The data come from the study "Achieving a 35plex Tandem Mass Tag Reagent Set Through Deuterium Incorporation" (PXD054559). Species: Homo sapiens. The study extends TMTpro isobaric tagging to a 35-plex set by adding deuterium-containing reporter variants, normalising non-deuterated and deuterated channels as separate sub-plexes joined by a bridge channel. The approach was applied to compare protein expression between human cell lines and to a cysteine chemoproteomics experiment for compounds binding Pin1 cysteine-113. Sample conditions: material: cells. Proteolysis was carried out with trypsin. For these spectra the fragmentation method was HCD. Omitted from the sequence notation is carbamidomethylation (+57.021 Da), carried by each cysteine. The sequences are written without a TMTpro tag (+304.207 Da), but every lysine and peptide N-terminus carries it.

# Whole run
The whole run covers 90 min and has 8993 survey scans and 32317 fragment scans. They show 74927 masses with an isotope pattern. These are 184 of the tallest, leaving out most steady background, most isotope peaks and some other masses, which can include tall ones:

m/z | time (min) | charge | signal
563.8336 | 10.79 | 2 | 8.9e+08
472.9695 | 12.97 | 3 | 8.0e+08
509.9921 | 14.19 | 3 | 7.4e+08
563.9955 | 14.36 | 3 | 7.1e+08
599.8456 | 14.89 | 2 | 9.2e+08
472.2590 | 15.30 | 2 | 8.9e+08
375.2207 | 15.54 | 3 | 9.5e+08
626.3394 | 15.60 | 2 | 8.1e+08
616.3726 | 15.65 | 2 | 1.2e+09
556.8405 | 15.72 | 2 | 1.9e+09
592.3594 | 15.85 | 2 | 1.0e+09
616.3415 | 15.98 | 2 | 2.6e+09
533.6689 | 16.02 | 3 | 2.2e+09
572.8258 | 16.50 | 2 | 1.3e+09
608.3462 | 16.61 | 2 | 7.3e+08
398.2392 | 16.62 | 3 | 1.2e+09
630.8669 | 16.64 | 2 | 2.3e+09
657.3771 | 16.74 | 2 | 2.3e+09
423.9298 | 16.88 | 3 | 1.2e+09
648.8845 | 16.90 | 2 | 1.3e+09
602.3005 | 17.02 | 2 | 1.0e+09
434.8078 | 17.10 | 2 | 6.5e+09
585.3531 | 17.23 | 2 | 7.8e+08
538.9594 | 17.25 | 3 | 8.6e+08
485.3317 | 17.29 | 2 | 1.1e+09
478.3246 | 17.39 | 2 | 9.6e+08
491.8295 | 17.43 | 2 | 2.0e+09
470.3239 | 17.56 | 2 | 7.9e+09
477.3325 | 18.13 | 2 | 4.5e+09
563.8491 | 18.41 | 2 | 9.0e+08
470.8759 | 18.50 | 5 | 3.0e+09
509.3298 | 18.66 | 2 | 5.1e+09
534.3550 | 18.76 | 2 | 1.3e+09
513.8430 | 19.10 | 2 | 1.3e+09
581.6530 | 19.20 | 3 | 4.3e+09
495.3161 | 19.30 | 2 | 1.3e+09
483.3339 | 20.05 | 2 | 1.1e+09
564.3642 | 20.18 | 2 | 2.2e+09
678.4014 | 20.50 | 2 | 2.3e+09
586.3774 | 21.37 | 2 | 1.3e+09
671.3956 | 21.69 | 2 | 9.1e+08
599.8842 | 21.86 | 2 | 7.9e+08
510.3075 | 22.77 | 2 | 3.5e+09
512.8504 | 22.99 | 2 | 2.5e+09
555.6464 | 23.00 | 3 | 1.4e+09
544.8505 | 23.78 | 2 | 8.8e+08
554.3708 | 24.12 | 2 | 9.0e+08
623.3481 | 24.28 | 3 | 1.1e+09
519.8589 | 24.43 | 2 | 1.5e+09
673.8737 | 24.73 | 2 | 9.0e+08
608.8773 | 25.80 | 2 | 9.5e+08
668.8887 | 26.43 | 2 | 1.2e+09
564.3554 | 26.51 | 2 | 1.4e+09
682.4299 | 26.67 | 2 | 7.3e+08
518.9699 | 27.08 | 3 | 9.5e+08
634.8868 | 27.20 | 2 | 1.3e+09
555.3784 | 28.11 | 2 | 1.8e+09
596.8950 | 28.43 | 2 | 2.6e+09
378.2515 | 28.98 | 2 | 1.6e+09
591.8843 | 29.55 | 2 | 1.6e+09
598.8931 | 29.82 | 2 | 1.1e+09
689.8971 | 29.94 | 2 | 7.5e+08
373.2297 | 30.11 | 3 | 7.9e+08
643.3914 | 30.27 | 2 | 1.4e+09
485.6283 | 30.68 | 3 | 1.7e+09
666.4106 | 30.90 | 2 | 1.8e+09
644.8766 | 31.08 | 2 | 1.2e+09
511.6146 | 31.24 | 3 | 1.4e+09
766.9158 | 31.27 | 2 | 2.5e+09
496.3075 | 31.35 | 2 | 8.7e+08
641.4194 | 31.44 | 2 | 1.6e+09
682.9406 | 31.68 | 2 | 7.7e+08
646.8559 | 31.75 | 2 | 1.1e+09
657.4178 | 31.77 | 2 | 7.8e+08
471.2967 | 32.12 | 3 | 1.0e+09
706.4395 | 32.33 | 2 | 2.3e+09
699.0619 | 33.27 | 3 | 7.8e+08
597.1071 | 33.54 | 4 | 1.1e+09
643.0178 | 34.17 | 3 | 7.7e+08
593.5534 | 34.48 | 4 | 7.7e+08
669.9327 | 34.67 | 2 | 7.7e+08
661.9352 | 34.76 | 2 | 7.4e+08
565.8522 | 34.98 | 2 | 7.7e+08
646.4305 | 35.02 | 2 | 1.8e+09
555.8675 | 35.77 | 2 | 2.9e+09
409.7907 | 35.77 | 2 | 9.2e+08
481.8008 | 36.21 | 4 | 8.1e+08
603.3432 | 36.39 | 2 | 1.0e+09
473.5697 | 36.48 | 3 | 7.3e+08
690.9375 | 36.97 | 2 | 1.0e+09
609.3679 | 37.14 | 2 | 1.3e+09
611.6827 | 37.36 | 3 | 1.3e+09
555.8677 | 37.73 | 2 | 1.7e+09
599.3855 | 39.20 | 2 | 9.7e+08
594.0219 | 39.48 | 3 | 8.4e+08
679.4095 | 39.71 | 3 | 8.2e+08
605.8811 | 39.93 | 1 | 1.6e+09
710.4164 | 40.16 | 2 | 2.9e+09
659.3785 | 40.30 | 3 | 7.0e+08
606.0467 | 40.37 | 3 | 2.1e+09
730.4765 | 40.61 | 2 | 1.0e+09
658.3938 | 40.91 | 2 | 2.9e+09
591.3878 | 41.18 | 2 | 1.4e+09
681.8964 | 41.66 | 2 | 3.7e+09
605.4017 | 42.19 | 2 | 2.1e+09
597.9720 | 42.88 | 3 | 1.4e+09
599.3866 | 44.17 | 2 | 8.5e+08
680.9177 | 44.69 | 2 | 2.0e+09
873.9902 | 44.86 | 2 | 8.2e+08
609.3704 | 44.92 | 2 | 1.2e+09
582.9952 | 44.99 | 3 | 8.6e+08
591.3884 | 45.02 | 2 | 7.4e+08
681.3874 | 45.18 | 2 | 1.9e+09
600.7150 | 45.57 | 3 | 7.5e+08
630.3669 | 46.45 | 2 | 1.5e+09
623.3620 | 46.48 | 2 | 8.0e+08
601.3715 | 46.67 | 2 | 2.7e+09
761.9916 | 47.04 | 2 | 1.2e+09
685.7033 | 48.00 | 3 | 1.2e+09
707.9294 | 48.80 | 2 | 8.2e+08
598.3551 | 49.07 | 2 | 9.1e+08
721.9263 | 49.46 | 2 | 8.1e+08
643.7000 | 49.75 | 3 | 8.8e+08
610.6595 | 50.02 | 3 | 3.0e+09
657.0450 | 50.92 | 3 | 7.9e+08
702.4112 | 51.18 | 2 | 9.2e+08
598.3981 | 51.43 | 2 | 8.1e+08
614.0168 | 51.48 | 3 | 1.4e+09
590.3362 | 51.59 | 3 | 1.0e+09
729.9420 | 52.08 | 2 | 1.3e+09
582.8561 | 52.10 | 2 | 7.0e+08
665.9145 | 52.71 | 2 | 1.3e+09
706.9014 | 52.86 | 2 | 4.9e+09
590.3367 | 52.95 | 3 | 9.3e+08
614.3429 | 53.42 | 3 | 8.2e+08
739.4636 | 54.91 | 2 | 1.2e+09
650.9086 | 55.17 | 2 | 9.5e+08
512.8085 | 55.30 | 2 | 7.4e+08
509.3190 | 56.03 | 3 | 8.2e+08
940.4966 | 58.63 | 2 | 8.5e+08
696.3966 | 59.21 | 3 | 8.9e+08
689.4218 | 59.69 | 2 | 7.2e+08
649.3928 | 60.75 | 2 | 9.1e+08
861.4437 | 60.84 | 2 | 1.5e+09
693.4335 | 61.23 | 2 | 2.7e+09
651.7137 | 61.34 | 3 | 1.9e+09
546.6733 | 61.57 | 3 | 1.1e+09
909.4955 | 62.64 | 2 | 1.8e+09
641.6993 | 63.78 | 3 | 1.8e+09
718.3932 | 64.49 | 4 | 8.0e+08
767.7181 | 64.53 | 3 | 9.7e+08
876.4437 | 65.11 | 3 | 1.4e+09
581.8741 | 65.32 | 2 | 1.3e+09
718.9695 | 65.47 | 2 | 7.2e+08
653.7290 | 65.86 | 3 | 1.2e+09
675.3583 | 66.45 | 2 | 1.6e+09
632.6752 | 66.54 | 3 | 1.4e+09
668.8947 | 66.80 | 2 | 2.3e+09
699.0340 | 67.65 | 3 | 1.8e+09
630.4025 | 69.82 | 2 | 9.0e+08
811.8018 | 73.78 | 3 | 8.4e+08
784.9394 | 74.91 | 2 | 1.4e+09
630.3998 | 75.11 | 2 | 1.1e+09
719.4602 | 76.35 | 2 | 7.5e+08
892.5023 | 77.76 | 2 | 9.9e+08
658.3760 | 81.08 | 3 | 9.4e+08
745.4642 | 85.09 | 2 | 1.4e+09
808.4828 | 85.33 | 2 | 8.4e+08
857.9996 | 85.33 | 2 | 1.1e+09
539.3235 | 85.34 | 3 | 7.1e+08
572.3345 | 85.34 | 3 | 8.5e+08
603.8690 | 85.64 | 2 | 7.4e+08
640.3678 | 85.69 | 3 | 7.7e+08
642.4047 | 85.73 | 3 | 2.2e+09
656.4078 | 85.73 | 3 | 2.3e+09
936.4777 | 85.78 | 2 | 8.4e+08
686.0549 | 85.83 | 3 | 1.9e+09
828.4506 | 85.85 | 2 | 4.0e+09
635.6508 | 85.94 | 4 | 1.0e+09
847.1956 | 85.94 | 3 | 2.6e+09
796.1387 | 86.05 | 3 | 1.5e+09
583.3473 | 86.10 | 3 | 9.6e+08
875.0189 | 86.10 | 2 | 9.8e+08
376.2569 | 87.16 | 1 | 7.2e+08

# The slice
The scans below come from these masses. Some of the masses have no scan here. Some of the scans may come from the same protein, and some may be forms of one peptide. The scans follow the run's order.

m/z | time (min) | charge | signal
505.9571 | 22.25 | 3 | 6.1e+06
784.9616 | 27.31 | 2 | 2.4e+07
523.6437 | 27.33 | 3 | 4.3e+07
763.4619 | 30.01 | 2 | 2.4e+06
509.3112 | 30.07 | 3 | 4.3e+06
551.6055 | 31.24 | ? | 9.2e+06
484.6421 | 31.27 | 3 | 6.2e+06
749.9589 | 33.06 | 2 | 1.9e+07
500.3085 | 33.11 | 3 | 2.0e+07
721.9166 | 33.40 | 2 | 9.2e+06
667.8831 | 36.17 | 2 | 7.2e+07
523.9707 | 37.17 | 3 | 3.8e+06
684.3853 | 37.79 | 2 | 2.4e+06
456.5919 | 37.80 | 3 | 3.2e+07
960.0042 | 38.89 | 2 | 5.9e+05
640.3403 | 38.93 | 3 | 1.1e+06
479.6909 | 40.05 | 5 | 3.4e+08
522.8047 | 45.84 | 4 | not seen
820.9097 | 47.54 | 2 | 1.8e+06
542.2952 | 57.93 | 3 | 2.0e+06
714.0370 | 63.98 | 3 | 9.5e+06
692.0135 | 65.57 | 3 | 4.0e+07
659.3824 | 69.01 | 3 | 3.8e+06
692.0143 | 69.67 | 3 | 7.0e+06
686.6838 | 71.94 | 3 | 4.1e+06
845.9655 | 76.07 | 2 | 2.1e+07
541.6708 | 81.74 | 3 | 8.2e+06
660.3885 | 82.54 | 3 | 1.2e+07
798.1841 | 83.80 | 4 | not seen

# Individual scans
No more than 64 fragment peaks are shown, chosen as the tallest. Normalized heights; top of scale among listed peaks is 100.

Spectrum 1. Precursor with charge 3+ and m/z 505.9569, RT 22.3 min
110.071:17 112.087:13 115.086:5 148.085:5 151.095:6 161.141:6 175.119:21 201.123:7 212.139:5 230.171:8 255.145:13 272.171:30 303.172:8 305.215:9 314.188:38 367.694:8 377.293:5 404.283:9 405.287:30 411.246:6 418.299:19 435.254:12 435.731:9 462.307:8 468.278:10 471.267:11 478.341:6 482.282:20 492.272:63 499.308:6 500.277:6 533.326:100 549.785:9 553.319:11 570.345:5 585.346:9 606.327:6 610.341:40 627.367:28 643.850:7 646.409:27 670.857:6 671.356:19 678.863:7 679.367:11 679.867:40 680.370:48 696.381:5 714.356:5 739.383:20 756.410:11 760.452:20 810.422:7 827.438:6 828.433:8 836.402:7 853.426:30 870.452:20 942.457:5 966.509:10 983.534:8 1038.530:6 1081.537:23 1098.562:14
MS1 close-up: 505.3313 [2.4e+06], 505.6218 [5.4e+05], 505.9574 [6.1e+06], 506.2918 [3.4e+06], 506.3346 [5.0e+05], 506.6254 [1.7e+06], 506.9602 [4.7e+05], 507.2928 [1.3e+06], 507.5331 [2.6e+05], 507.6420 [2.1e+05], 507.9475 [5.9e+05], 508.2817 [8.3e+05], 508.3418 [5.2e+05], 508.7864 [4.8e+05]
Sequence: LDINEGAARPR, almost certain
Protein: EF-hand domain-containing protein D1 (EFHD1, Q9BUP0)
Identified fragments: Imm-R-NH3 at 112.087 | y1 at 175.119 | y2-NH3 at 255.145 | y2 at 272.171 | tag ion at 305.215 | y6++ at 314.188 | y3-NH3 at 411.246 | b1 at 418.299 | y8++ at 435.731 | y4-NH3 at 482.282 | y9++ at 492.272 | y4 at 499.308 | precursor-NH3+++ at 500.277 | b2 at 533.326 | y10++ at 549.785 | y5-NH3 at 553.319 | y5 at 570.345 | y6-NH3 at 610.341 | y6 at 627.367 | b3 at 646.409 | y7-NH3 at 739.383 | y7 at 756.410 | b4 at 760.452 | y8-NH3 at 853.426 | y8 at 870.452 | y9-NH3 at 966.509 | y9 at 983.534 | y10-NH3 at 1081.537 | y10 at 1098.562

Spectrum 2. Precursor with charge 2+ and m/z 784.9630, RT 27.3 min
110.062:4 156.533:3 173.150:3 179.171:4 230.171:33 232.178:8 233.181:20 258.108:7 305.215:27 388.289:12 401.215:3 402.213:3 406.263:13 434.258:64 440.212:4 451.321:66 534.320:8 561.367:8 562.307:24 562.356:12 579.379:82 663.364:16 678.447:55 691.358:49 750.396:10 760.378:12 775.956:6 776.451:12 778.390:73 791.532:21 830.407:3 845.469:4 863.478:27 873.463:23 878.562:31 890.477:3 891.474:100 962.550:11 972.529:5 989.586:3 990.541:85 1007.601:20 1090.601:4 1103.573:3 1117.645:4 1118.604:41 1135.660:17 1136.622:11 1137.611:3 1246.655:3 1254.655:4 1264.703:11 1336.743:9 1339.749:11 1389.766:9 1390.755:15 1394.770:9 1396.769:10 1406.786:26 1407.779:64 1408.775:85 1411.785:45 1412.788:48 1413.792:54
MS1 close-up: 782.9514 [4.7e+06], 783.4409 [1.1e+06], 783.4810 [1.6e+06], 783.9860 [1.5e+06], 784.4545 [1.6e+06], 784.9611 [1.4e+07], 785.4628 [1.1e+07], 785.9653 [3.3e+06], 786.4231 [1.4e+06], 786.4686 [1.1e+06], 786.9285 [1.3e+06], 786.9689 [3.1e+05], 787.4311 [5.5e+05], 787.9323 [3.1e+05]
Sequence: EQESLVQK, almost certain
Protein: ATP-dependent RNA helicase DDX51 (DDX51, Q8N8A6)
Identified fragments: int. QE at 258.108 | tag ion at 305.215 | a1 at 406.263 | b1 at 434.258 | y1 at 451.321 | a2 at 534.320 | y2-H2O at 561.367 | y2-NH3 at 562.356 | y2 at 579.379 | a3 at 663.364 | y3 at 678.447 | b3 at 691.358 | a4 at 750.396 | b4-H2O at 760.378 | precursor-H2O++ at 775.956 | precursor-NH3++ at 776.451 | b4 at 778.390 | y4 at 791.532 | a5 at 863.478 | b5-H2O at 873.463 | y5 at 878.562 | b5 at 891.474 | a6 at 962.550 | b6-H2O at 972.529 | y6-H2O at 989.586 | b6 at 990.541 | y6 at 1007.601 | a7 at 1090.601 | y7-H2O at 1117.645 | b7 at 1118.604 | y7 at 1135.660

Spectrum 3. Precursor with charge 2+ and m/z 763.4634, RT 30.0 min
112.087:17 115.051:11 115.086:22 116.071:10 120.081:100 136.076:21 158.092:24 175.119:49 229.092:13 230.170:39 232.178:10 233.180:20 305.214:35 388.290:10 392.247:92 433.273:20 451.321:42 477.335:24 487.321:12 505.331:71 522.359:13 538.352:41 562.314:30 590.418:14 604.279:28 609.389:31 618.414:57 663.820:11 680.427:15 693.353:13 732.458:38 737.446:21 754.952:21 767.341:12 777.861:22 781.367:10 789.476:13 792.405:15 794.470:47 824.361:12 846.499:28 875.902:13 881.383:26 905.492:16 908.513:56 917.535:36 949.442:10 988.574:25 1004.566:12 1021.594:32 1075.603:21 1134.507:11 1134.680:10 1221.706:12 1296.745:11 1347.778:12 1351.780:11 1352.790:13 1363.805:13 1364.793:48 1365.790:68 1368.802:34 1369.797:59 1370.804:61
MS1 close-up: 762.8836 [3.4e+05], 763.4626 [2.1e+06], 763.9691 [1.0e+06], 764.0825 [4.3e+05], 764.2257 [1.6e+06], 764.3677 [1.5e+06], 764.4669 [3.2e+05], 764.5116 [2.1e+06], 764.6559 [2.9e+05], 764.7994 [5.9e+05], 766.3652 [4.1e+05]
Sequence: SIINGGAASK, almost certain
Protein: Partitioning defective 3 homolog (PARD3, Q8TEW0)
Identified fragments: int. GG at 115.051 | int. NGG at 229.092 | tag ion at 305.214 | b1 at 392.247 | y1 at 451.321 | a2 at 477.335 | b2-H2O at 487.321 | b2 at 505.331 | y2 at 538.352 | a3 at 590.418 | y3 at 609.389 | b3 at 618.414 | y4 at 680.427 | b4 at 732.458 | y5 at 737.446 | precursor-NH3++ at 754.952 | b5 at 789.476 | y6 at 794.470 | b6 at 846.499 | y7 at 908.513 | b7 at 917.535 | b8 at 988.574 | y8-NH3 at 1004.566 | y8 at 1021.594 | b9 at 1075.603 | y9 at 1134.680

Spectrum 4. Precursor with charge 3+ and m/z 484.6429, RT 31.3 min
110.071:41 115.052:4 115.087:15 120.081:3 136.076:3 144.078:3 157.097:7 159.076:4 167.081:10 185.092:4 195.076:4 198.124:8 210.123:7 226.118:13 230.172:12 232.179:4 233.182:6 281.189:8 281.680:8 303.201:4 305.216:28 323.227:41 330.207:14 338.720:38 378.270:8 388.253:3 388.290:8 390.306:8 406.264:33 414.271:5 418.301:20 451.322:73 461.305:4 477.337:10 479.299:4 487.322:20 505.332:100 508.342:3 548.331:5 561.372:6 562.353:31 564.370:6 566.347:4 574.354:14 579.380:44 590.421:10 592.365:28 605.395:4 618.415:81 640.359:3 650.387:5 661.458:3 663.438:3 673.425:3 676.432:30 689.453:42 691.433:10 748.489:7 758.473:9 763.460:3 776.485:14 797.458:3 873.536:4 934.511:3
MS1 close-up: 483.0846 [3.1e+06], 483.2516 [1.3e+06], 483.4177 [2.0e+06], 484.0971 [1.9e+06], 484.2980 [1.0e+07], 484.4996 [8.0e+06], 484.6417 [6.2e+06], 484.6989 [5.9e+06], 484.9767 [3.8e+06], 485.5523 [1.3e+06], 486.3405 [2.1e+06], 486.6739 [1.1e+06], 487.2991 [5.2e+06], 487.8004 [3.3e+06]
Sequence: TVLASPQK, almost certain
Protein: S-adenosylmethionine decarboxylase proenzyme (AMD1, P17707)
Identified fragments: int. SP-CO at 157.097 | int. AS at 159.076 | int. SP-H2O at 167.081 | int. SP at 185.092 | int. PQ-CO at 198.124 | int. PQ at 226.118 | y2-NH3++ at 281.680 | tag ion at 305.216 | y3-NH3++ at 330.207 | y3++ at 338.720 | a1 at 378.270 | b1 at 406.264 | y1 at 451.322 | a2 at 477.337 | b2-H2O at 487.322 | b2 at 505.332 | y2-H2O at 561.372 | y2-NH3 at 562.353 | y2 at 579.380 | a3 at 590.421 | b3 at 618.415 | a4 at 661.458 | y3 at 676.432 | b4 at 689.453 | a5 at 748.489 | b5-H2O at 758.473 | y4 at 763.460 | b5 at 776.485 | b6 at 873.536

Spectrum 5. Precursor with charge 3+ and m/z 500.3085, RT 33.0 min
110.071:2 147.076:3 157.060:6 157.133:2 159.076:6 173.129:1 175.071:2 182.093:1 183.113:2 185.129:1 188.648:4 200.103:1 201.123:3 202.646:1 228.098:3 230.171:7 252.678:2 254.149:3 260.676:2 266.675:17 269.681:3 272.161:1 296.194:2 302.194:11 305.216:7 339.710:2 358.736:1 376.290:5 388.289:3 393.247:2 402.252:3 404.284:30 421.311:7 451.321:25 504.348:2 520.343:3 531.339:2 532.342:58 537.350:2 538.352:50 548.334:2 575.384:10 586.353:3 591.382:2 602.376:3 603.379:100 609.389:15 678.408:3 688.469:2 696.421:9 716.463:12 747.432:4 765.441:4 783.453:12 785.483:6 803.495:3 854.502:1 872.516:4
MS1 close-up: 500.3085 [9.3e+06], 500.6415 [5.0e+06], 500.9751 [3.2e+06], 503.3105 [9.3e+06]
Sequence: VQALSSASK, almost certain
Protein: EF-hand domain-containing protein D1 (EFHD1, Q9BUP0)
Identified fragments: int. SS-CO at 147.076 | int. SS-H2O at 157.060 | int. AL-CO at 157.133 | int. SA at 159.076 | int. LS-CO at 173.129 | int. SS at 175.071 | int. LS-H2O at 183.113 | int. AL at 185.129 | int. QA at 200.103 | int. LS at 201.123 | int. ALS-H2O at 254.149 | y2-H2O++ at 260.676 | y2++ at 269.681 | int. ALS at 272.161 | y3-H2O++ at 296.194 | tag ion at 305.216 | y4-H2O++ at 339.710 | a1 at 376.290 | b1 at 404.284 | y1 at 451.321 | a2 at 504.348 | y2-H2O at 520.343 | b2 at 532.342 | y2 at 538.352 | a3 at 575.384 | b3-NH3 at 586.353 | y3-H2O at 591.382 | b3 at 603.379 | y3 at 609.389 | y4-H2O at 678.408 | a4 at 688.469 | y4 at 696.421 | b4 at 716.463 | y5-H2O at 765.441 | y5 at 783.453 | b5-H2O at 785.483 | b5 at 803.495 | b6-H2O at 872.516

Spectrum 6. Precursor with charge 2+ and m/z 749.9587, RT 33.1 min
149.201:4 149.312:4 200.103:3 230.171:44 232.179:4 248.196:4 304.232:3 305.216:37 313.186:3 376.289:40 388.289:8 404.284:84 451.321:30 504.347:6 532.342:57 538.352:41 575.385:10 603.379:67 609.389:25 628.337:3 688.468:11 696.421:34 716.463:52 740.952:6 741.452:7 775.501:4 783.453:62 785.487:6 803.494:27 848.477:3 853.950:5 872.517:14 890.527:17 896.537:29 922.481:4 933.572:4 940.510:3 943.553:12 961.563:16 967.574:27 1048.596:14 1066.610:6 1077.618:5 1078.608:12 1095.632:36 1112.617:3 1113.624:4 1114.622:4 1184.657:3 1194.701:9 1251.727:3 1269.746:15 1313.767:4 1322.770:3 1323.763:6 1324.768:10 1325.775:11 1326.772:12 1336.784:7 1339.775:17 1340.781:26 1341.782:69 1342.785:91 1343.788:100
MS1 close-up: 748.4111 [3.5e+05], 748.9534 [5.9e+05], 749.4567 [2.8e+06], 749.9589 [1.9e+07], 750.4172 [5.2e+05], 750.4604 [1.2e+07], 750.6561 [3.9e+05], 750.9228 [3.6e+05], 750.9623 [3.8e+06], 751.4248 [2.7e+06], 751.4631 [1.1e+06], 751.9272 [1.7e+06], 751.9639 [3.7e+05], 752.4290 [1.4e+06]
Same neutral mass as scan 5, in a different charge state and at about the same time. Shared peaks include that scan's b3, b4, b5, y1, y2, y3, y4 and y5.
Sequence: VQALSSASK, almost certain
Protein: EF-hand domain-containing protein D1 (EFHD1, Q9BUP0)
Identified fragments: int. QA at 200.103 | tag ion at 305.216 | int. QAL at 313.186 | a1 at 376.289 | b1 at 404.284 | y1 at 451.321 | a2 at 504.347 | b2 at 532.342 | y2 at 538.352 | a3 at 575.385 | b3 at 603.379 | y3 at 609.389 | a4 at 688.468 | y4 at 696.421 | b4 at 716.463 | precursor-H2O++ at 740.952 | precursor-NH3++ at 741.452 | a5 at 775.501 | y5 at 783.453 | b5-H2O at 785.487 | b5 at 803.494 | b6-H2O at 872.517 | b6 at 890.527 | y6 at 896.537 | a7 at 933.572 | b7-H2O at 943.553 | b7 at 961.563 | y7 at 967.574 | b8 at 1048.596 | y8-H2O at 1077.618 | y8-NH3 at 1078.608 | y8 at 1095.632

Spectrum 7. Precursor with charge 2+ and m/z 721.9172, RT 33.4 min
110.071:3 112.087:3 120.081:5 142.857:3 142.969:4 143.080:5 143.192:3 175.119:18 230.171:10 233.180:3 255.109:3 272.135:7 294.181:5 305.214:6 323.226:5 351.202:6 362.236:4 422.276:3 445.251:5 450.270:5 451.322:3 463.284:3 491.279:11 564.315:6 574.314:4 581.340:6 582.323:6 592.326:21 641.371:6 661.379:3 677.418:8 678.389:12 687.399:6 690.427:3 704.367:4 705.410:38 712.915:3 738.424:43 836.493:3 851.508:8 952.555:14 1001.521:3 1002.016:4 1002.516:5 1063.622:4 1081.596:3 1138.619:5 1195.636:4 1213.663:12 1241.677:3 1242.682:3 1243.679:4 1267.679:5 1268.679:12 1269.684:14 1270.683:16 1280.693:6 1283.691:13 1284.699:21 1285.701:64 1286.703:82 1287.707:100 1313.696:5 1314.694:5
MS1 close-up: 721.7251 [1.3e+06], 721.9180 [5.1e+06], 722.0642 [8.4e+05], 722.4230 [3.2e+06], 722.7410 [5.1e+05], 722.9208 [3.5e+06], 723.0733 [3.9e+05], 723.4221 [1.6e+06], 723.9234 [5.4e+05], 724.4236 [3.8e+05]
Sequence: GETLPPVGVNR, almost certain
Protein: Acyl-coenzyme A thioesterase 1 (ACOT1, Q86TX2) (or a close relative)
Identified fragments: Imm-R-NH3 at 112.087 | y1 at 175.119 | y2-NH3 at 272.135 | int. PPV at 294.181 | tag ion at 305.214 | int. PPVG at 351.202 | b1 at 362.236 | y4 at 445.251 | int. PPVGV at 450.270 | a2 at 463.284 | b2 at 491.279 | int. PPVGVN at 564.315 | b3-H2O at 574.314 | b3 at 592.326 | y6 at 641.371 | a4 at 677.418 | b4-H2O at 687.399 | b4 at 705.410 | precursor-H2O++ at 712.915 | y7 at 738.424 | y8 at 851.508 | y9 at 952.555 | y10 at 1081.596

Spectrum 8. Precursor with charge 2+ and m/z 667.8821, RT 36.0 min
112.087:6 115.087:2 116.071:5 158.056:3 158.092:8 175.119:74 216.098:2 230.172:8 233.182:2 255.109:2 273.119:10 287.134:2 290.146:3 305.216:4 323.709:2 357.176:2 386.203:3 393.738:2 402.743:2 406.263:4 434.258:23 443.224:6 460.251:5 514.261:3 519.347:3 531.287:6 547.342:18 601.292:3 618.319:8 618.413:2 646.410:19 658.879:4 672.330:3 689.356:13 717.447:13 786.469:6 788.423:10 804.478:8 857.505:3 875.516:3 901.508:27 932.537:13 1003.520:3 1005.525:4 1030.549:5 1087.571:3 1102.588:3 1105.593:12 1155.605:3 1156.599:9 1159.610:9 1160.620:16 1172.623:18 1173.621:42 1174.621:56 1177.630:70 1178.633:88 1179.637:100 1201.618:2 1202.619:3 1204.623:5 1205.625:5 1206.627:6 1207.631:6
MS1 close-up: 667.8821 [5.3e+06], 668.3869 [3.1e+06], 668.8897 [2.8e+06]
Sequence: ELVASAGLDR, almost certain
Protein: WD repeat-containing protein 48 (WDR48, Q8TAF3)
Identified fragments: Imm-R-NH3 at 112.087 | y1-NH3 at 158.092 | y1 at 175.119 | int. SAG at 216.098 | y2-NH3 at 273.119 | int. ASAG at 287.134 | y2 at 290.146 | tag ion at 305.216 | int. AGLD at 357.176 | y3-NH3 at 386.203 | a1 at 406.263 | b1 at 434.258 | y4-NH3 at 443.224 | y4 at 460.251 | y5-NH3 at 514.261 | a2 at 519.347 | y5 at 531.287 | b2 at 547.342 | y6-NH3 at 601.292 | y6 at 618.319 | a3 at 618.413 | b3 at 646.410 | precursor-H2O++ at 658.879 | y7-NH3 at 672.330 | y7 at 689.356 | b4 at 717.447 | b5-H2O at 786.469 | y8 at 788.423 | b5 at 804.478 | b6-H2O at 857.505 | b6 at 875.516 | y9 at 901.508 | b7 at 932.537

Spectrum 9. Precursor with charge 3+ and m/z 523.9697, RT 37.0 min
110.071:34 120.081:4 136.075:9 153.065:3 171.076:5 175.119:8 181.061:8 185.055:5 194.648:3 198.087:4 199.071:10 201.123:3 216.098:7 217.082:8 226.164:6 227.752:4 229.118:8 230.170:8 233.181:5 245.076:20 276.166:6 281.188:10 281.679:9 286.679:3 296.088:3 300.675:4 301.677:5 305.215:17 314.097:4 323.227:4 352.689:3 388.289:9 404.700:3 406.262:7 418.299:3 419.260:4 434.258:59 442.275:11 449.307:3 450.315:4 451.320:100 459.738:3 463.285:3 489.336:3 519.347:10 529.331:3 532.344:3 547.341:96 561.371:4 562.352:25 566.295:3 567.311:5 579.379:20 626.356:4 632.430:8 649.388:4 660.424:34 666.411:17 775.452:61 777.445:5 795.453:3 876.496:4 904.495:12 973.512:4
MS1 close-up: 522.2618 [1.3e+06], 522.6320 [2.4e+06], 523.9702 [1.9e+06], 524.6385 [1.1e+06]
Sequence: ELLDESQK, almost certain
Protein: 3'-5' exoribonuclease HELZ2 (HELZ2, Q9BYK8)
Identified fragments: int. SQ-H2O at 198.087 | int. ES-H2O at 199.071 | int. LD-CO at 201.123 | int. SQ at 216.098 | int. ES at 217.082 | y1++ at 226.164 | int. LD at 229.118 | int. DE at 245.076 | y2-NH3++ at 281.679 | tag ion at 305.215 | a1 at 406.262 | b1 at 434.258 | y1 at 451.320 | a2 at 519.347 | b2-H2O at 529.331 | b2 at 547.341 | y2-H2O at 561.371 | y2-NH3 at 562.352 | y2 at 579.379 | a3 at 632.430 | y3-NH3 at 649.388 | b3 at 660.424 | y3 at 666.411 | b4 at 775.452 | y4-H2O at 777.445 | y4 at 795.453 | a5 at 876.496 | b5 at 904.495 | b6-H2O at 973.512

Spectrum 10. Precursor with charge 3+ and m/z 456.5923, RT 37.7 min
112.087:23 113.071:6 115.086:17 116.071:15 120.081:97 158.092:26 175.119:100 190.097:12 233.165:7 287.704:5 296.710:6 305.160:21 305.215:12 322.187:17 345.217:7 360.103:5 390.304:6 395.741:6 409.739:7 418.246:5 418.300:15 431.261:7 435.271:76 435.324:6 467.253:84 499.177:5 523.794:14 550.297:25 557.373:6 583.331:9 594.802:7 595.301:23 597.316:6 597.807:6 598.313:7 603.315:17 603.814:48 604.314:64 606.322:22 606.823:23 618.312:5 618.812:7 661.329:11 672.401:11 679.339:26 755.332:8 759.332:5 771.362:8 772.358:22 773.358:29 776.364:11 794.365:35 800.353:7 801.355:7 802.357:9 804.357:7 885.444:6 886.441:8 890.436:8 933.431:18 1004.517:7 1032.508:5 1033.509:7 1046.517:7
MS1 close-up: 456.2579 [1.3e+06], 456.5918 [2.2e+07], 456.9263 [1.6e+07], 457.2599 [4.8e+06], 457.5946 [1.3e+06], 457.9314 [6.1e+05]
Sequence: LRDEDLFR, almost certain
Protein: Testis-expressed protein 30 (TEX30, Q5JUR7)
Identified fragments: Imm-R-NH3 at 112.087 | Imm-F at 120.081 | y1-NH3 at 158.092 | y1 at 175.119 | b2++ at 287.704 | y2-NH3 at 305.160 | tag ion at 305.215 | y2 at 322.187 | b3++ at 345.217 | int. DED at 360.103 | a1 at 390.304 | b4++ at 409.739 | y3-NH3 at 418.246 | b1 at 418.300 | y3 at 435.271 | b5++ at 467.253 | b6++ at 523.794 | y4 at 550.297 | b2-NH3 at 557.373 | y5-H2O at 661.329 | b3-NH3 at 672.401 | y5 at 679.339 | y6-H2O at 776.364 | y6 at 794.365 | y7-NH3 at 933.431

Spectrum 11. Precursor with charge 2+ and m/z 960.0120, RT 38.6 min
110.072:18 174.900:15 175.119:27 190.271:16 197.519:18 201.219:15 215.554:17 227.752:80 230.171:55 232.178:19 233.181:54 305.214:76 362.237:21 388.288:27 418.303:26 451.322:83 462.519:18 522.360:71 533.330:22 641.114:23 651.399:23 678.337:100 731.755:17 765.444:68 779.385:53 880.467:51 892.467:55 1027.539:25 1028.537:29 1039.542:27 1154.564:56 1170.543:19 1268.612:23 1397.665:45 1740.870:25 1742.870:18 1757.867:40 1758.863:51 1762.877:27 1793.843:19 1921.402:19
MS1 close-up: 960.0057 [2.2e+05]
Sequence: GSNDTIFDNEAK, highly likely
Protein: Cytoplasmic phosphatidylinositol transfer protein 1 (PITPNC1, Q9UKF7)
Identified fragments: tag ion at 305.214 | b1 at 362.237 | y1 at 451.322 | y2 at 522.360 | y3 at 651.399 | b4 at 678.337 | y4 at 765.444 | b5 at 779.385 | y5 at 880.467 | b6 at 892.467 | y6 at 1027.539 | y6 13C at 1028.537 | b7 at 1039.542 | b8 at 1154.564 | b9 at 1268.612 | b10 at 1397.665

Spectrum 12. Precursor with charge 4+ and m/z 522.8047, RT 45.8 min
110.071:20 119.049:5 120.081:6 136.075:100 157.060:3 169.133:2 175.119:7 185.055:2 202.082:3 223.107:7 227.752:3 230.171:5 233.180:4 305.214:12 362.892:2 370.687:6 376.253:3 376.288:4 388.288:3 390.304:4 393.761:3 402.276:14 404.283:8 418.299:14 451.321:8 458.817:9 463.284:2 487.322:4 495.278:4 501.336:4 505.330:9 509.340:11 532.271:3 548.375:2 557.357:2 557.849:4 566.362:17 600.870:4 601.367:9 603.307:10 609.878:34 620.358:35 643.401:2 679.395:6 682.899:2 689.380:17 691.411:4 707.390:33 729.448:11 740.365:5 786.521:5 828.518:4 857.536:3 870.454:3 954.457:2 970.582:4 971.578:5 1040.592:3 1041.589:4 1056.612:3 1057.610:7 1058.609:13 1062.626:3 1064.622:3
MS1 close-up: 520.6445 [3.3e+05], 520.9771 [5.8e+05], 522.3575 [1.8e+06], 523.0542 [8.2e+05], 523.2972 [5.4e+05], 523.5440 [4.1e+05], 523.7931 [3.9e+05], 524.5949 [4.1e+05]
Sequence: LSDSYSNTLPVRK, almost certain
Protein: BAR/IMD domain-containing adapter protein 2 (BAIAP2, Q9UQB8)
Identified fragments: Imm-Y at 136.075 | int. SN at 202.082 | tag ion at 305.214 | a1 at 390.304 | y4-NH3++ at 393.761 | y4++ at 402.276 | b1 at 418.299 | y1 at 451.321 | y5++ at 458.817 | b2-H2O at 487.322 | b2 at 505.330 | y6++ at 509.340 | y7-H2O++ at 557.357 | y7-NH3++ at 557.849 | y7++ at 566.362 | y8-H2O++ at 600.870 | y8-NH3++ at 601.367 | y8++ at 609.878 | b3 at 620.358 | a4 at 679.395 | y9-NH3++ at 682.899 | b4-H2O at 689.380 | y9++ at 691.411 | b4 at 707.390 | y4-NH3 at 786.521 | b5 at 870.454

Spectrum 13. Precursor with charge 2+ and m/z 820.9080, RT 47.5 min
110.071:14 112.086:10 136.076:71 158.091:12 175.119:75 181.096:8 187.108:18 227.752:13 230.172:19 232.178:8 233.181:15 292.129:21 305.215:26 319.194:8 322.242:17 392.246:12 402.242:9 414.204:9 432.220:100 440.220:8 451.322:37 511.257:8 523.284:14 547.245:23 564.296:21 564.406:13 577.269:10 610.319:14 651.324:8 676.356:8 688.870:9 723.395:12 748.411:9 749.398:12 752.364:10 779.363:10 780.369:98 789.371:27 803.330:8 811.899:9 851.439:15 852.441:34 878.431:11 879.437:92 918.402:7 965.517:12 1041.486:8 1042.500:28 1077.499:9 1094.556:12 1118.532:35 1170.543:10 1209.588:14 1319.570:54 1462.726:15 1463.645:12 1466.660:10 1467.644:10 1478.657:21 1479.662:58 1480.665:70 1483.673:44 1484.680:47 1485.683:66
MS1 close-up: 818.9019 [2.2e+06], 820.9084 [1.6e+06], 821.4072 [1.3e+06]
Sequence: W(diox)SLELEDQER, highly likely
Protein: Nuclear pore glycoprotein p62 (NUP62, P37198)
Identified fragments: Imm-R-NH3 at 112.086 | y1-NH3 at 158.091 | y1 at 175.119 | tag ion at 305.215 | y3-H2O at 414.204 | y3 at 432.220 | b1 at 523.284 | y4 at 547.245 | b2 at 610.319 | b3 at 723.395 | y6 at 789.371 | precursor-H2O++ at 811.899 | b4 at 852.441 | y7 at 918.402 | b5 at 965.517 | b6 at 1094.556 | y9 at 1118.532 | b7 at 1209.588

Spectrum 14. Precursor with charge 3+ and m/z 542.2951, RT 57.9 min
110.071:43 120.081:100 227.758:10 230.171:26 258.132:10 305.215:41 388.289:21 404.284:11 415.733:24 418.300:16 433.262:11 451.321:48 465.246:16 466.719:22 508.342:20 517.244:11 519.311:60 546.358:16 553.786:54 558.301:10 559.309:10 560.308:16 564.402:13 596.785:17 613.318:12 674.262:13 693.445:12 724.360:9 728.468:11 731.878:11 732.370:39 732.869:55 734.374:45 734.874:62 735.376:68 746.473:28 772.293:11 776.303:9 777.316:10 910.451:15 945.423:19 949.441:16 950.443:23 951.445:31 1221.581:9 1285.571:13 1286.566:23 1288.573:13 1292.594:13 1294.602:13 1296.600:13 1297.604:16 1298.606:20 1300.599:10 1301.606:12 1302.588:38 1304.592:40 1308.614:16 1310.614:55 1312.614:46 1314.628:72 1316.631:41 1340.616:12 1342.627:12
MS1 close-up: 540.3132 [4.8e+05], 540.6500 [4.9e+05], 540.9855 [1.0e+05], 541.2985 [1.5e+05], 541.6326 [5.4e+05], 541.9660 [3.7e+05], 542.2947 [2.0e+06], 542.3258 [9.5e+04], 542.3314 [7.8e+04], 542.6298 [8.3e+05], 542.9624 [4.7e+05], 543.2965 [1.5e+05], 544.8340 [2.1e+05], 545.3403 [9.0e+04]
Sequence: VDFEDEIK with a sodium ion in place of a proton (+21.982 Da) (unlocalised), highly likely
Protein: WD repeat-containing protein 48 (WDR48, Q8TAF3)
Identified fragments: Imm-F at 120.081 | tag ion at 305.215 | b1 at 404.284 | y4++ at 415.733 | y1 at 451.321 | b2 at 519.311 | y6++ at 553.786 | y2 at 564.402 | y3 at 693.445 | y7 at 1221.581

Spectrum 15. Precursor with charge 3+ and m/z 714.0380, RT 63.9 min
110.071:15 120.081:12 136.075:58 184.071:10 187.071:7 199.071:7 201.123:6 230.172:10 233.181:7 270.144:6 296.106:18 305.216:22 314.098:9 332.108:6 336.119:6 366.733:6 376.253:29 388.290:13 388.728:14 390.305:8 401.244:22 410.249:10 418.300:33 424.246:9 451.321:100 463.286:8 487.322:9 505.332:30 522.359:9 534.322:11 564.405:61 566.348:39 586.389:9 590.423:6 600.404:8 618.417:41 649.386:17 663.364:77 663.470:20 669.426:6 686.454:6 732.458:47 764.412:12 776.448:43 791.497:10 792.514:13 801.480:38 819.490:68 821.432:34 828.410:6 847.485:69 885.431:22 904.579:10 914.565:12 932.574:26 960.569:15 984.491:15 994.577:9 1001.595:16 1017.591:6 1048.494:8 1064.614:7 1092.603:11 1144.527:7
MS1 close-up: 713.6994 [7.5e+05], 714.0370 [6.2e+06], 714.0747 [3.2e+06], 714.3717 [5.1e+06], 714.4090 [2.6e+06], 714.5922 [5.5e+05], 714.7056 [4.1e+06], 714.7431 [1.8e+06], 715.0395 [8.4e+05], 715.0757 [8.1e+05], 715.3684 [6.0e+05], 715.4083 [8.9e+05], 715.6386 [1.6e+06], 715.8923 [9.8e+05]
Sequence: ISLNSLCYGDM(ox)DK, almost certain
Protein: Copine-3 (CPNE3, O75131)
Identified fragments: Imm-Y at 136.075 | int. SL at 201.123 | tag ion at 305.216 | int. YGD at 336.119 | a1 at 390.305 | b1 at 418.300 | y1 at 451.321 | b2-H2O at 487.322 | b2 at 505.332 | y2 at 566.348 | a3 at 590.423 | b3-H2O at 600.404 | b3 at 618.417 | y3-CH4SO at 649.386 | b4 at 732.458 | y4-CH4SO at 764.412 | a5 at 791.497 | b5-H2O at 801.480 | b5 at 819.490 | y5-CH4SO at 821.432 | y4 at 828.410 | y5 at 885.431 | a6 at 904.579 | b6-H2O at 914.565 | b6 at 932.574 | y6-CH4SO at 984.491 | y6 at 1048.494 | a7 at 1064.614 | b7 at 1092.603 | y7-CH4SO at 1144.527

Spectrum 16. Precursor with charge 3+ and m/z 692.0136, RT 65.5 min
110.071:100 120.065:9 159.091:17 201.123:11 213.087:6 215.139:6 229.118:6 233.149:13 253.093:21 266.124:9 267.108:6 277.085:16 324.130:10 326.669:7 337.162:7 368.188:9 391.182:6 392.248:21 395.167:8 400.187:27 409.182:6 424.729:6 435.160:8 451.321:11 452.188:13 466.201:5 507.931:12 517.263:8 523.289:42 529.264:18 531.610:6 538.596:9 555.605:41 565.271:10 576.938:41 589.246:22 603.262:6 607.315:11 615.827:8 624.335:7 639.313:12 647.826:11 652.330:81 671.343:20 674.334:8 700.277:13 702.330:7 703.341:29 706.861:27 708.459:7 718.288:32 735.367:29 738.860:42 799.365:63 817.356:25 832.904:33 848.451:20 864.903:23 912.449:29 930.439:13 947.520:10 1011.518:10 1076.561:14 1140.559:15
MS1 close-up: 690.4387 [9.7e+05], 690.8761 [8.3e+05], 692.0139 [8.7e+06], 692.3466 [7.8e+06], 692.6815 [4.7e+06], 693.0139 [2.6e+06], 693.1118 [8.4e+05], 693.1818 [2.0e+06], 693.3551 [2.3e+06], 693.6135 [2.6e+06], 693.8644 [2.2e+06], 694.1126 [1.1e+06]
Sequence: SMEM(ox)LVEHQAHDILT, almost certain
Protein: 26S proteasome non-ATPase regulatory subunit 13 (PSMD13, Q9UNM6)
Identified fragments: Imm-H at 110.071 | y1 at 120.065 | int. VE-CO at 201.123 | y2-H2O at 215.139 | int. VE at 229.118 | y2 at 233.149 | int. HD at 253.093 | int. HQ at 266.124 | int. EH at 267.108 | int. EM(ox) at 277.085 | int. AHD at 324.130 | int. HQA at 337.162 | b1 at 392.248 | int. EHQ at 395.167 | int. QAHD at 452.188 | int. EHQA at 466.201 | b2 at 523.289 | a3 at 624.335 | b8++ at 639.313 | b3 at 652.330 | b9++ at 703.341 | b4-CH4SO at 735.367 | b10++ at 738.860 | b4 at 799.365 | b5-CH4SO at 848.451 | b12++ at 864.903 | b5 at 912.449 | b6-CH4SO at 947.520 | b6 at 1011.518 | b7-CH4SO at 1076.561 | b7 at 1140.559

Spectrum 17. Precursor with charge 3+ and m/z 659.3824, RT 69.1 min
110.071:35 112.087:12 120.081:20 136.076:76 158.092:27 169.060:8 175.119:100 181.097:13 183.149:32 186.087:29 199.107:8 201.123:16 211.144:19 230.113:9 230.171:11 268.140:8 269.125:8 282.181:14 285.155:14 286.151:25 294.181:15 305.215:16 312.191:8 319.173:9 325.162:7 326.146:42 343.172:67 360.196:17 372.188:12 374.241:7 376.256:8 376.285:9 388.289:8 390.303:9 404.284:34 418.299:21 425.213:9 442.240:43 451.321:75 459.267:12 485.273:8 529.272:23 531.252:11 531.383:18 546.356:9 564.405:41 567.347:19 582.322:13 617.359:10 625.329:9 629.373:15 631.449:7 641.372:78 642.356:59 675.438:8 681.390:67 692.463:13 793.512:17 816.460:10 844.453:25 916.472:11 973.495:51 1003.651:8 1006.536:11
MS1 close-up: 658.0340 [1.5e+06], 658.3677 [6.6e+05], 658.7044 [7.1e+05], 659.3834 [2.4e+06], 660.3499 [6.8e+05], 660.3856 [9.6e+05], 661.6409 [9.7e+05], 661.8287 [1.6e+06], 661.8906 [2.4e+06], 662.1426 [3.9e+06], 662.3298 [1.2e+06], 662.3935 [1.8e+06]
Sequence: VYNYEPLTQLK, almost certain
Protein: DNA helicase MCM8 (MCM8, Q9UJA3)
Identified fragments: Imm-Y at 136.076 | int. PLT-H2O at 294.181 | tag ion at 305.215 | int. PLT at 312.191 | a1 at 376.285 | b1 at 404.284 | y1 at 451.321 | y2 at 564.405 | b2 at 567.347 | y3-NH3 at 675.438 | b3 at 681.390 | y3 at 692.463 | y4 at 793.512 | a4 at 816.460 | b4 at 844.453 | b5 at 973.495 | y6 at 1003.651

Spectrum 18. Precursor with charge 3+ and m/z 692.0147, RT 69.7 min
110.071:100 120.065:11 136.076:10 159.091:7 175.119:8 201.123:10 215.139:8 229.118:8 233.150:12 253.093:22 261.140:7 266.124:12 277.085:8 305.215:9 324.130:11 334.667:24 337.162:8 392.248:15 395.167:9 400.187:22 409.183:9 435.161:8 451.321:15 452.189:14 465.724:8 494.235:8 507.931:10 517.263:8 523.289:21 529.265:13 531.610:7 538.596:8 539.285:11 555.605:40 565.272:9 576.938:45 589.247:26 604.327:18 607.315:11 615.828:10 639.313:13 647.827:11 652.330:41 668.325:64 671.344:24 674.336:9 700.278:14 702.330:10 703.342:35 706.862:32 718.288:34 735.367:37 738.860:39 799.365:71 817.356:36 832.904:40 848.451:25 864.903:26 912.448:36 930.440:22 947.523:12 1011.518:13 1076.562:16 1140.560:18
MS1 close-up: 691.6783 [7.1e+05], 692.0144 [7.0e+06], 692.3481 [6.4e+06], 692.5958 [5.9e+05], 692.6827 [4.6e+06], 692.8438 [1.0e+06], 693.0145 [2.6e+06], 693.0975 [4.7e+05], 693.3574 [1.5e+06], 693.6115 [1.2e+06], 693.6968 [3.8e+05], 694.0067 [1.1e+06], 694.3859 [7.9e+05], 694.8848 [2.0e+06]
The same precursor as scan 16, but 4 min later. A modification may sit on another residue here, which would move the fragments between the two sites. Recurring here: scan 16's b6, b7, b8++, b9++, b10++, b12++, y1 and y2.
Sequence: SM(ox)EMLVEHQAHDILT, about even; or SMEM(ox)LVEHQAHDILT, about even
The peaks do not settle the modification site.
Protein: 26S proteasome non-ATPase regulatory subunit 13 (PSMD13, Q9UNM6)
Identified fragments for the leading candidate: Imm-H at 110.071 | y1 at 120.065 | y2-H2O at 215.139 | y2 at 233.150 | tag ion at 305.215 | int. AHD at 324.130 | int. HQA at 337.162 | b1 at 392.248 | int. EHQ at 395.167 | int. QAHD at 452.189 | int. VEHQ at 494.235 | b2 at 539.285 | b3-CH4SO at 604.327 | b8++ at 639.313 | b3 at 668.325 | b9++ at 703.342 | b4-CH4SO at 735.367 | b10++ at 738.860 | b4 at 799.365 | b5-CH4SO at 848.451 | b12++ at 864.903 | b5 at 912.448 | b6-CH4SO at 947.523 | b6 at 1011.518 | b7-CH4SO at 1076.562 | b7 at 1140.560

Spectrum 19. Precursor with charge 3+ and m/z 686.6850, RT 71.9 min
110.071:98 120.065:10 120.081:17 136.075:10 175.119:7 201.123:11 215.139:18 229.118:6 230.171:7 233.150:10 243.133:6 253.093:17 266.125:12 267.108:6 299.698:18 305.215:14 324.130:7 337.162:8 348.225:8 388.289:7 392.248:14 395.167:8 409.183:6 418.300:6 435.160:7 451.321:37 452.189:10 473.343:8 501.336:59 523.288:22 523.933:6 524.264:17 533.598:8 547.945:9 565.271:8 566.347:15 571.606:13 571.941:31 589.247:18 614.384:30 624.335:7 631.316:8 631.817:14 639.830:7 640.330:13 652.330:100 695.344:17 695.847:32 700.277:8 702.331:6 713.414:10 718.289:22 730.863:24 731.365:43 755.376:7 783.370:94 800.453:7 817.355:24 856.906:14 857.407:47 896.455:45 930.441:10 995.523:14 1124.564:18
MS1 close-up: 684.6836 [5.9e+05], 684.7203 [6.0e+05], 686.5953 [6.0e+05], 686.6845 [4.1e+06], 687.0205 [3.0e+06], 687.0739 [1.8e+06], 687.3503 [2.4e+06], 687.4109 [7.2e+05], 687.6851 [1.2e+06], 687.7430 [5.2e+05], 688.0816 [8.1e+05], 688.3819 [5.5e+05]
Against scan 16, this peptide measures about 15.99 Da lighter. The peaks in common include that scan's b1, b2, b3, y1 and y2. Moved by the same mass, divided by the ion's charge: that scan's b4 to 783.370, b5 to 896.455, b6 to 995.523, b7 to 1124.564, b8++ to 631.316.
Sequence: SMEMLVEHQAHDILT, almost certain
Protein: 26S proteasome non-ATPase regulatory subunit 13 (PSMD13, Q9UNM6)
Identified fragments: Imm-H at 110.071 | y1 at 120.065 | int. VE-CO at 201.123 | y2-H2O at 215.139 | int. VE at 229.118 | y2 at 233.150 | int. HD at 253.093 | int. HQ at 266.125 | int. EH at 267.108 | tag ion at 305.215 | int. AHD at 324.130 | int. HQA at 337.162 | b1 at 392.248 | int. EHQ at 395.167 | int. QAHD at 452.189 | b2 at 523.288 | a3 at 624.335 | b8++ at 631.316 | b3 at 652.330 | b9++ at 695.344 | b10++ at 730.863 | a4 at 755.376 | b4 at 783.370 | b12++ at 856.906 | b5 at 896.455 | b6 at 995.523 | b7 at 1124.564

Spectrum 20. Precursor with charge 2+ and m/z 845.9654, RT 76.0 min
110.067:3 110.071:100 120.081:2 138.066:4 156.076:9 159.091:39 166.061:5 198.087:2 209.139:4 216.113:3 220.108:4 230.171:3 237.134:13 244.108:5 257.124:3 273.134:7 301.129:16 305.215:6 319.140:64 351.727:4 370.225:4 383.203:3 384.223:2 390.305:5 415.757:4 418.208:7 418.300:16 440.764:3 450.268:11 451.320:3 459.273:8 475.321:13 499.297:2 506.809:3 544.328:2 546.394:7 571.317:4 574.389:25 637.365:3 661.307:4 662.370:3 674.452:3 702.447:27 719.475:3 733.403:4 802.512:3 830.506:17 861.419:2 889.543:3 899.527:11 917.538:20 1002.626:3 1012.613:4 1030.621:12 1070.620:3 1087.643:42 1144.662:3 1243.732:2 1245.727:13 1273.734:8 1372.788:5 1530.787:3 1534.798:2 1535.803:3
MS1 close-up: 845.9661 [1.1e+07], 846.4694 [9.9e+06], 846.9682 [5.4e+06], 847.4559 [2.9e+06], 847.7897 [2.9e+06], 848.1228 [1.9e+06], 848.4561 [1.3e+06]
Sequence: LGVQQSLGWVHY, almost certain
Protein: Cyclin-dependent kinases regulatory subunit 2 (CKS2, P33552)
Identified fragments: Imm-H at 110.071 | Imm-W at 159.091 | int. VH-CO at 209.139 | int. GW-CO at 216.113 | int. VH at 237.134 | int. GW at 244.108 | int. QQ at 257.124 | y2-H2O at 301.129 | tag ion at 305.215 | y2 at 319.140 | a1 at 390.305 | y3 at 418.208 | b1 at 418.300 | b2 at 475.321 | a3 at 546.394 | b3 at 574.389 | y5 at 661.307 | a4 at 674.452 | b4 at 702.447 | a5 at 802.512 | b5 at 830.506 | y7 at 861.419 | a6 at 889.543 | b6-H2O at 899.527 | b6 at 917.538 | a7 at 1002.626 | b7-H2O at 1012.613 | b7 at 1030.621 | b8-NH3 at 1070.620 | b8 at 1087.643 | a9 at 1245.727 | b9 at 1273.734 | b10 at 1372.788

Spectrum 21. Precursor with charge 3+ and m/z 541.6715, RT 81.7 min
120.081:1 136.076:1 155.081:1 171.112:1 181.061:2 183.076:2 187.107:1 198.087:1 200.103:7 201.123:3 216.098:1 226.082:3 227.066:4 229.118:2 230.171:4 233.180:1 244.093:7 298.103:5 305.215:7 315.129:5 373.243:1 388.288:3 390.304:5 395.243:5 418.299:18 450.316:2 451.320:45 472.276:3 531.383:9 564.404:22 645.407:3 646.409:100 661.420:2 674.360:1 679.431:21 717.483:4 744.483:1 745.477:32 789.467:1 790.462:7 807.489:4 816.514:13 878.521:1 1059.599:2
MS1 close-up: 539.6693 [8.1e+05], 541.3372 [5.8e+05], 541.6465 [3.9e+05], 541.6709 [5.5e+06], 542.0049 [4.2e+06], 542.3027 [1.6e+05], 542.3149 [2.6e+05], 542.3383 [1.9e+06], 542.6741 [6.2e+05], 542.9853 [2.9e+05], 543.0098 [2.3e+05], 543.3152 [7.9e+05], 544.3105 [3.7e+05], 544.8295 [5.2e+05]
Sequence: ILDVAQDLK, almost certain
Protein: CCR4-NOT transcription complex subunit 1 (CNOT1, A5YKK6)
Identified fragments: int. VA at 171.112 | int. AQ at 200.103 | int. LD-CO at 201.123 | int. QD-CO at 216.098 | int. LD at 229.118 | int. QD at 244.093 | tag ion at 305.215 | int. AQD at 315.129 | a1 at 390.304 | y4-H2O++ at 395.243 | b1 at 418.299 | y1 at 451.320 | b2 at 531.383 | y2 at 564.404 | b3 at 646.409 | y3-H2O at 661.420 | y3 at 679.431 | a4 at 717.483 | b4 at 745.477 | y4-NH3 at 790.462 | y4 at 807.489 | b5 at 816.514 | y5 at 878.521 | b7 at 1059.599

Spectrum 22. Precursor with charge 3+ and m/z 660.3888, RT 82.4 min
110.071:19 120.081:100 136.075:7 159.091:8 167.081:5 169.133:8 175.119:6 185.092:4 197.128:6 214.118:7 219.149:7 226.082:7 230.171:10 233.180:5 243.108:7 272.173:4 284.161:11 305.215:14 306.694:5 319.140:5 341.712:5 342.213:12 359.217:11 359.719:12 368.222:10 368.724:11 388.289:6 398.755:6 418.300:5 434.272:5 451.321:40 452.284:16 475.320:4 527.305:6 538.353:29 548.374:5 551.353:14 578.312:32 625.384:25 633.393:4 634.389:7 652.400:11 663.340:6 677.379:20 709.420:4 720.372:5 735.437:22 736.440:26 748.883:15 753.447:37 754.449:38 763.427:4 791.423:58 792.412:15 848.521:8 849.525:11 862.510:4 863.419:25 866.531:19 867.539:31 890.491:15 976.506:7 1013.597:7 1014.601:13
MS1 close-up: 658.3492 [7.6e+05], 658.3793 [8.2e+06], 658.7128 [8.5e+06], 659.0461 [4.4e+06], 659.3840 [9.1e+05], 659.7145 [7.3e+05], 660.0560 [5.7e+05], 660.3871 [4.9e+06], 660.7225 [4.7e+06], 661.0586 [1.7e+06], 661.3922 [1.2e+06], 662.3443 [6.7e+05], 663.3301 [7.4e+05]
Sequence: FVTTLFVNQSSK, almost certain
Protein: S-adenosylmethionine decarboxylase proenzyme (AMD1, P17707)
Identified fragments: Imm-F at 120.081 | tag ion at 305.215 | y4-H2O++ at 368.222 | y1 at 451.321 | b1 at 452.284 | y2 at 538.353 | b2 at 551.353 | y3 at 625.384 | b3-H2O at 634.389 | b3 at 652.400 | b4-H2O at 735.437 | b4 at 753.447 | b5-H2O at 848.521 | b5 at 866.531 | b6 at 1013.597

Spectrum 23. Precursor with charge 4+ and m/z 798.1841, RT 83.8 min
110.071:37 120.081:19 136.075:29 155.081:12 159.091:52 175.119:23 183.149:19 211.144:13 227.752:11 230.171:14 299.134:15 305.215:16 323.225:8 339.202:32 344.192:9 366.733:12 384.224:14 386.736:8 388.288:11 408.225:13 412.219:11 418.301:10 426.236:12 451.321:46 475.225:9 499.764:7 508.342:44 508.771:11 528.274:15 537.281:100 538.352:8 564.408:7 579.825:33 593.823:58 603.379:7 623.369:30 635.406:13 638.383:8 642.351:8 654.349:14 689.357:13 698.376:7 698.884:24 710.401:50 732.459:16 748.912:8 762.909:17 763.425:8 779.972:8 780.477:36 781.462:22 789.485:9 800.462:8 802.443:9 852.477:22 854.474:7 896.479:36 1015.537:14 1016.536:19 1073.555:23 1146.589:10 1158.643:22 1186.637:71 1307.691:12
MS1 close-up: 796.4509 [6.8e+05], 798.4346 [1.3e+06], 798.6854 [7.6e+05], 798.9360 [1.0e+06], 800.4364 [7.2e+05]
Sequence: THSGLTDGIPLQSISAPGSGIWSDGK, almost certain
Protein: CCR4-NOT transcription complex subunit 1 (CNOT1, A5YKK6)
Identified fragments: Imm-H at 110.071 | int. PG at 155.081 | Imm-W at 159.091 | int. IP-CO at 183.149 | int. IP at 211.144 | int. PGSG at 299.134 | tag ion at 305.215 | int. PLQ at 339.202 | b4++ at 344.192 | int. PGSGI at 412.219 | int. PLQS at 426.236 | y1 at 451.321 | b7-H2O++ at 499.764 | y2 at 508.342 | b7++ at 508.771 | b8-H2O++ at 528.274 | b8++ at 537.281 | b9++ at 593.823 | y3 at 623.369 | b10++ at 642.351 | y10++ at 654.349 | y4 at 710.401 | b5 at 800.462 | y5 at 896.479 | b7 at 1016.536 | b8 at 1073.555 | a9 at 1158.643 | b9 at 1186.637 | y10 at 1307.691

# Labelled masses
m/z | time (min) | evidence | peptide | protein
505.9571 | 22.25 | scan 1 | LDINEGAARPR | EFHD1
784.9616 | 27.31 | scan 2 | EQESLVQK | DDX51
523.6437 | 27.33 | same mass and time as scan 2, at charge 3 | EQESLVQK | DDX51
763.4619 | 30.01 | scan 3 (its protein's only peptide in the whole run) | SIINGGAASK | PARD3 (rests on one peptide)
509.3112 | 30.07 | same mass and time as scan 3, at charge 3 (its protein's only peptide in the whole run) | SIINGGAASK | PARD3 (rests on one peptide)
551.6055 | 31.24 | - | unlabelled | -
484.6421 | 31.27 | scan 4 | TVLASPQK | AMD1
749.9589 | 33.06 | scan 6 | VQALSSASK | EFHD1
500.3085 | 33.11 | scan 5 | VQALSSASK | EFHD1
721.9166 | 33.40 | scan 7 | GETLPPVGVNR | ACOT1 (or a close relative)
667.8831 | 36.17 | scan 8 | ELVASAGLDR | WDR48
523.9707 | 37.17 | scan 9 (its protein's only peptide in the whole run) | ELLDESQK | HELZ2 (rests on one peptide)
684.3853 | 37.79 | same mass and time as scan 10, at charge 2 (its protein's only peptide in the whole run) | LRDEDLFR | TEX30 (rests on one peptide)
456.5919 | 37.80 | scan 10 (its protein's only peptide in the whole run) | LRDEDLFR | TEX30 (rests on one peptide)
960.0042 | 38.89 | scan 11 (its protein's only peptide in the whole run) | GSNDTIFDNEAK | PITPNC1 (rests on one peptide)
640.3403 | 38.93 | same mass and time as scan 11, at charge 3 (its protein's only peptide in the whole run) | GSNDTIFDNEAK | PITPNC1 (rests on one peptide)
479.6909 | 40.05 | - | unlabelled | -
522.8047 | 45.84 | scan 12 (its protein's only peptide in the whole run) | LSDSYSNTLPVRK | BAIAP2 (rests on one peptide)
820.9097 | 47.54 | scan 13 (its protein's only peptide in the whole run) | W(diox)SLELEDQER | NUP62 (rests on one peptide)
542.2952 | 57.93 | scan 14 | VDFEDEIK and a sodium ion in place of a proton (+21.982 Da), position not fixed by the fragments | WDR48
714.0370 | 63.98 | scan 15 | ISLNSLCYGDM(ox)DK | CPNE3
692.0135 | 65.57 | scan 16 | SMEM(ox)LVEHQAHDILT | PSMD13
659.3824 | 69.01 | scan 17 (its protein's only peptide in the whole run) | VYNYEPLTQLK | MCM8 (rests on one peptide)
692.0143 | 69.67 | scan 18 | SM(ox)EMLVEHQAHDILT (site uncertain) | PSMD13
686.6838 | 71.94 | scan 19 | SMEMLVEHQAHDILT | PSMD13
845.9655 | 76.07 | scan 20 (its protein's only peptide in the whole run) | LGVQQSLGWVHY | CKS2 (rests on one peptide)
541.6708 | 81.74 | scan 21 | ILDVAQDLK | CNOT1
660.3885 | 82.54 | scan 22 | FVTTLFVNQSSK | AMD1
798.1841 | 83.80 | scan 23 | THSGLTDGIPLQSISAPGSGIWSDGK | CNOT1

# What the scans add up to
- Scans 1, 5 and 6: 2 peptides of EF-hand domain-containing protein D1 (EFHD1, Q9BUP0). These scans cover residues 63-73 and 196-204 of its 239 residues.
- Scans 4 and 22: 2 peptides of S-adenosylmethionine decarboxylase proenzyme (AMD1, P17707). These scans cover residues 280-291 and 294-301 of its 334 residues.
- Scans 8 and 14: 2 peptides of WD repeat-containing protein 48 (WDR48, Q8TAF3). These scans cover residues 130-139 and 401-408 of its 677 residues.
- Scans 21 and 23: 2 peptides of CCR4-NOT transcription complex subunit 1 (CNOT1, A5YKK6). These scans cover residues 300-325 and 560-568 of its 2376 residues.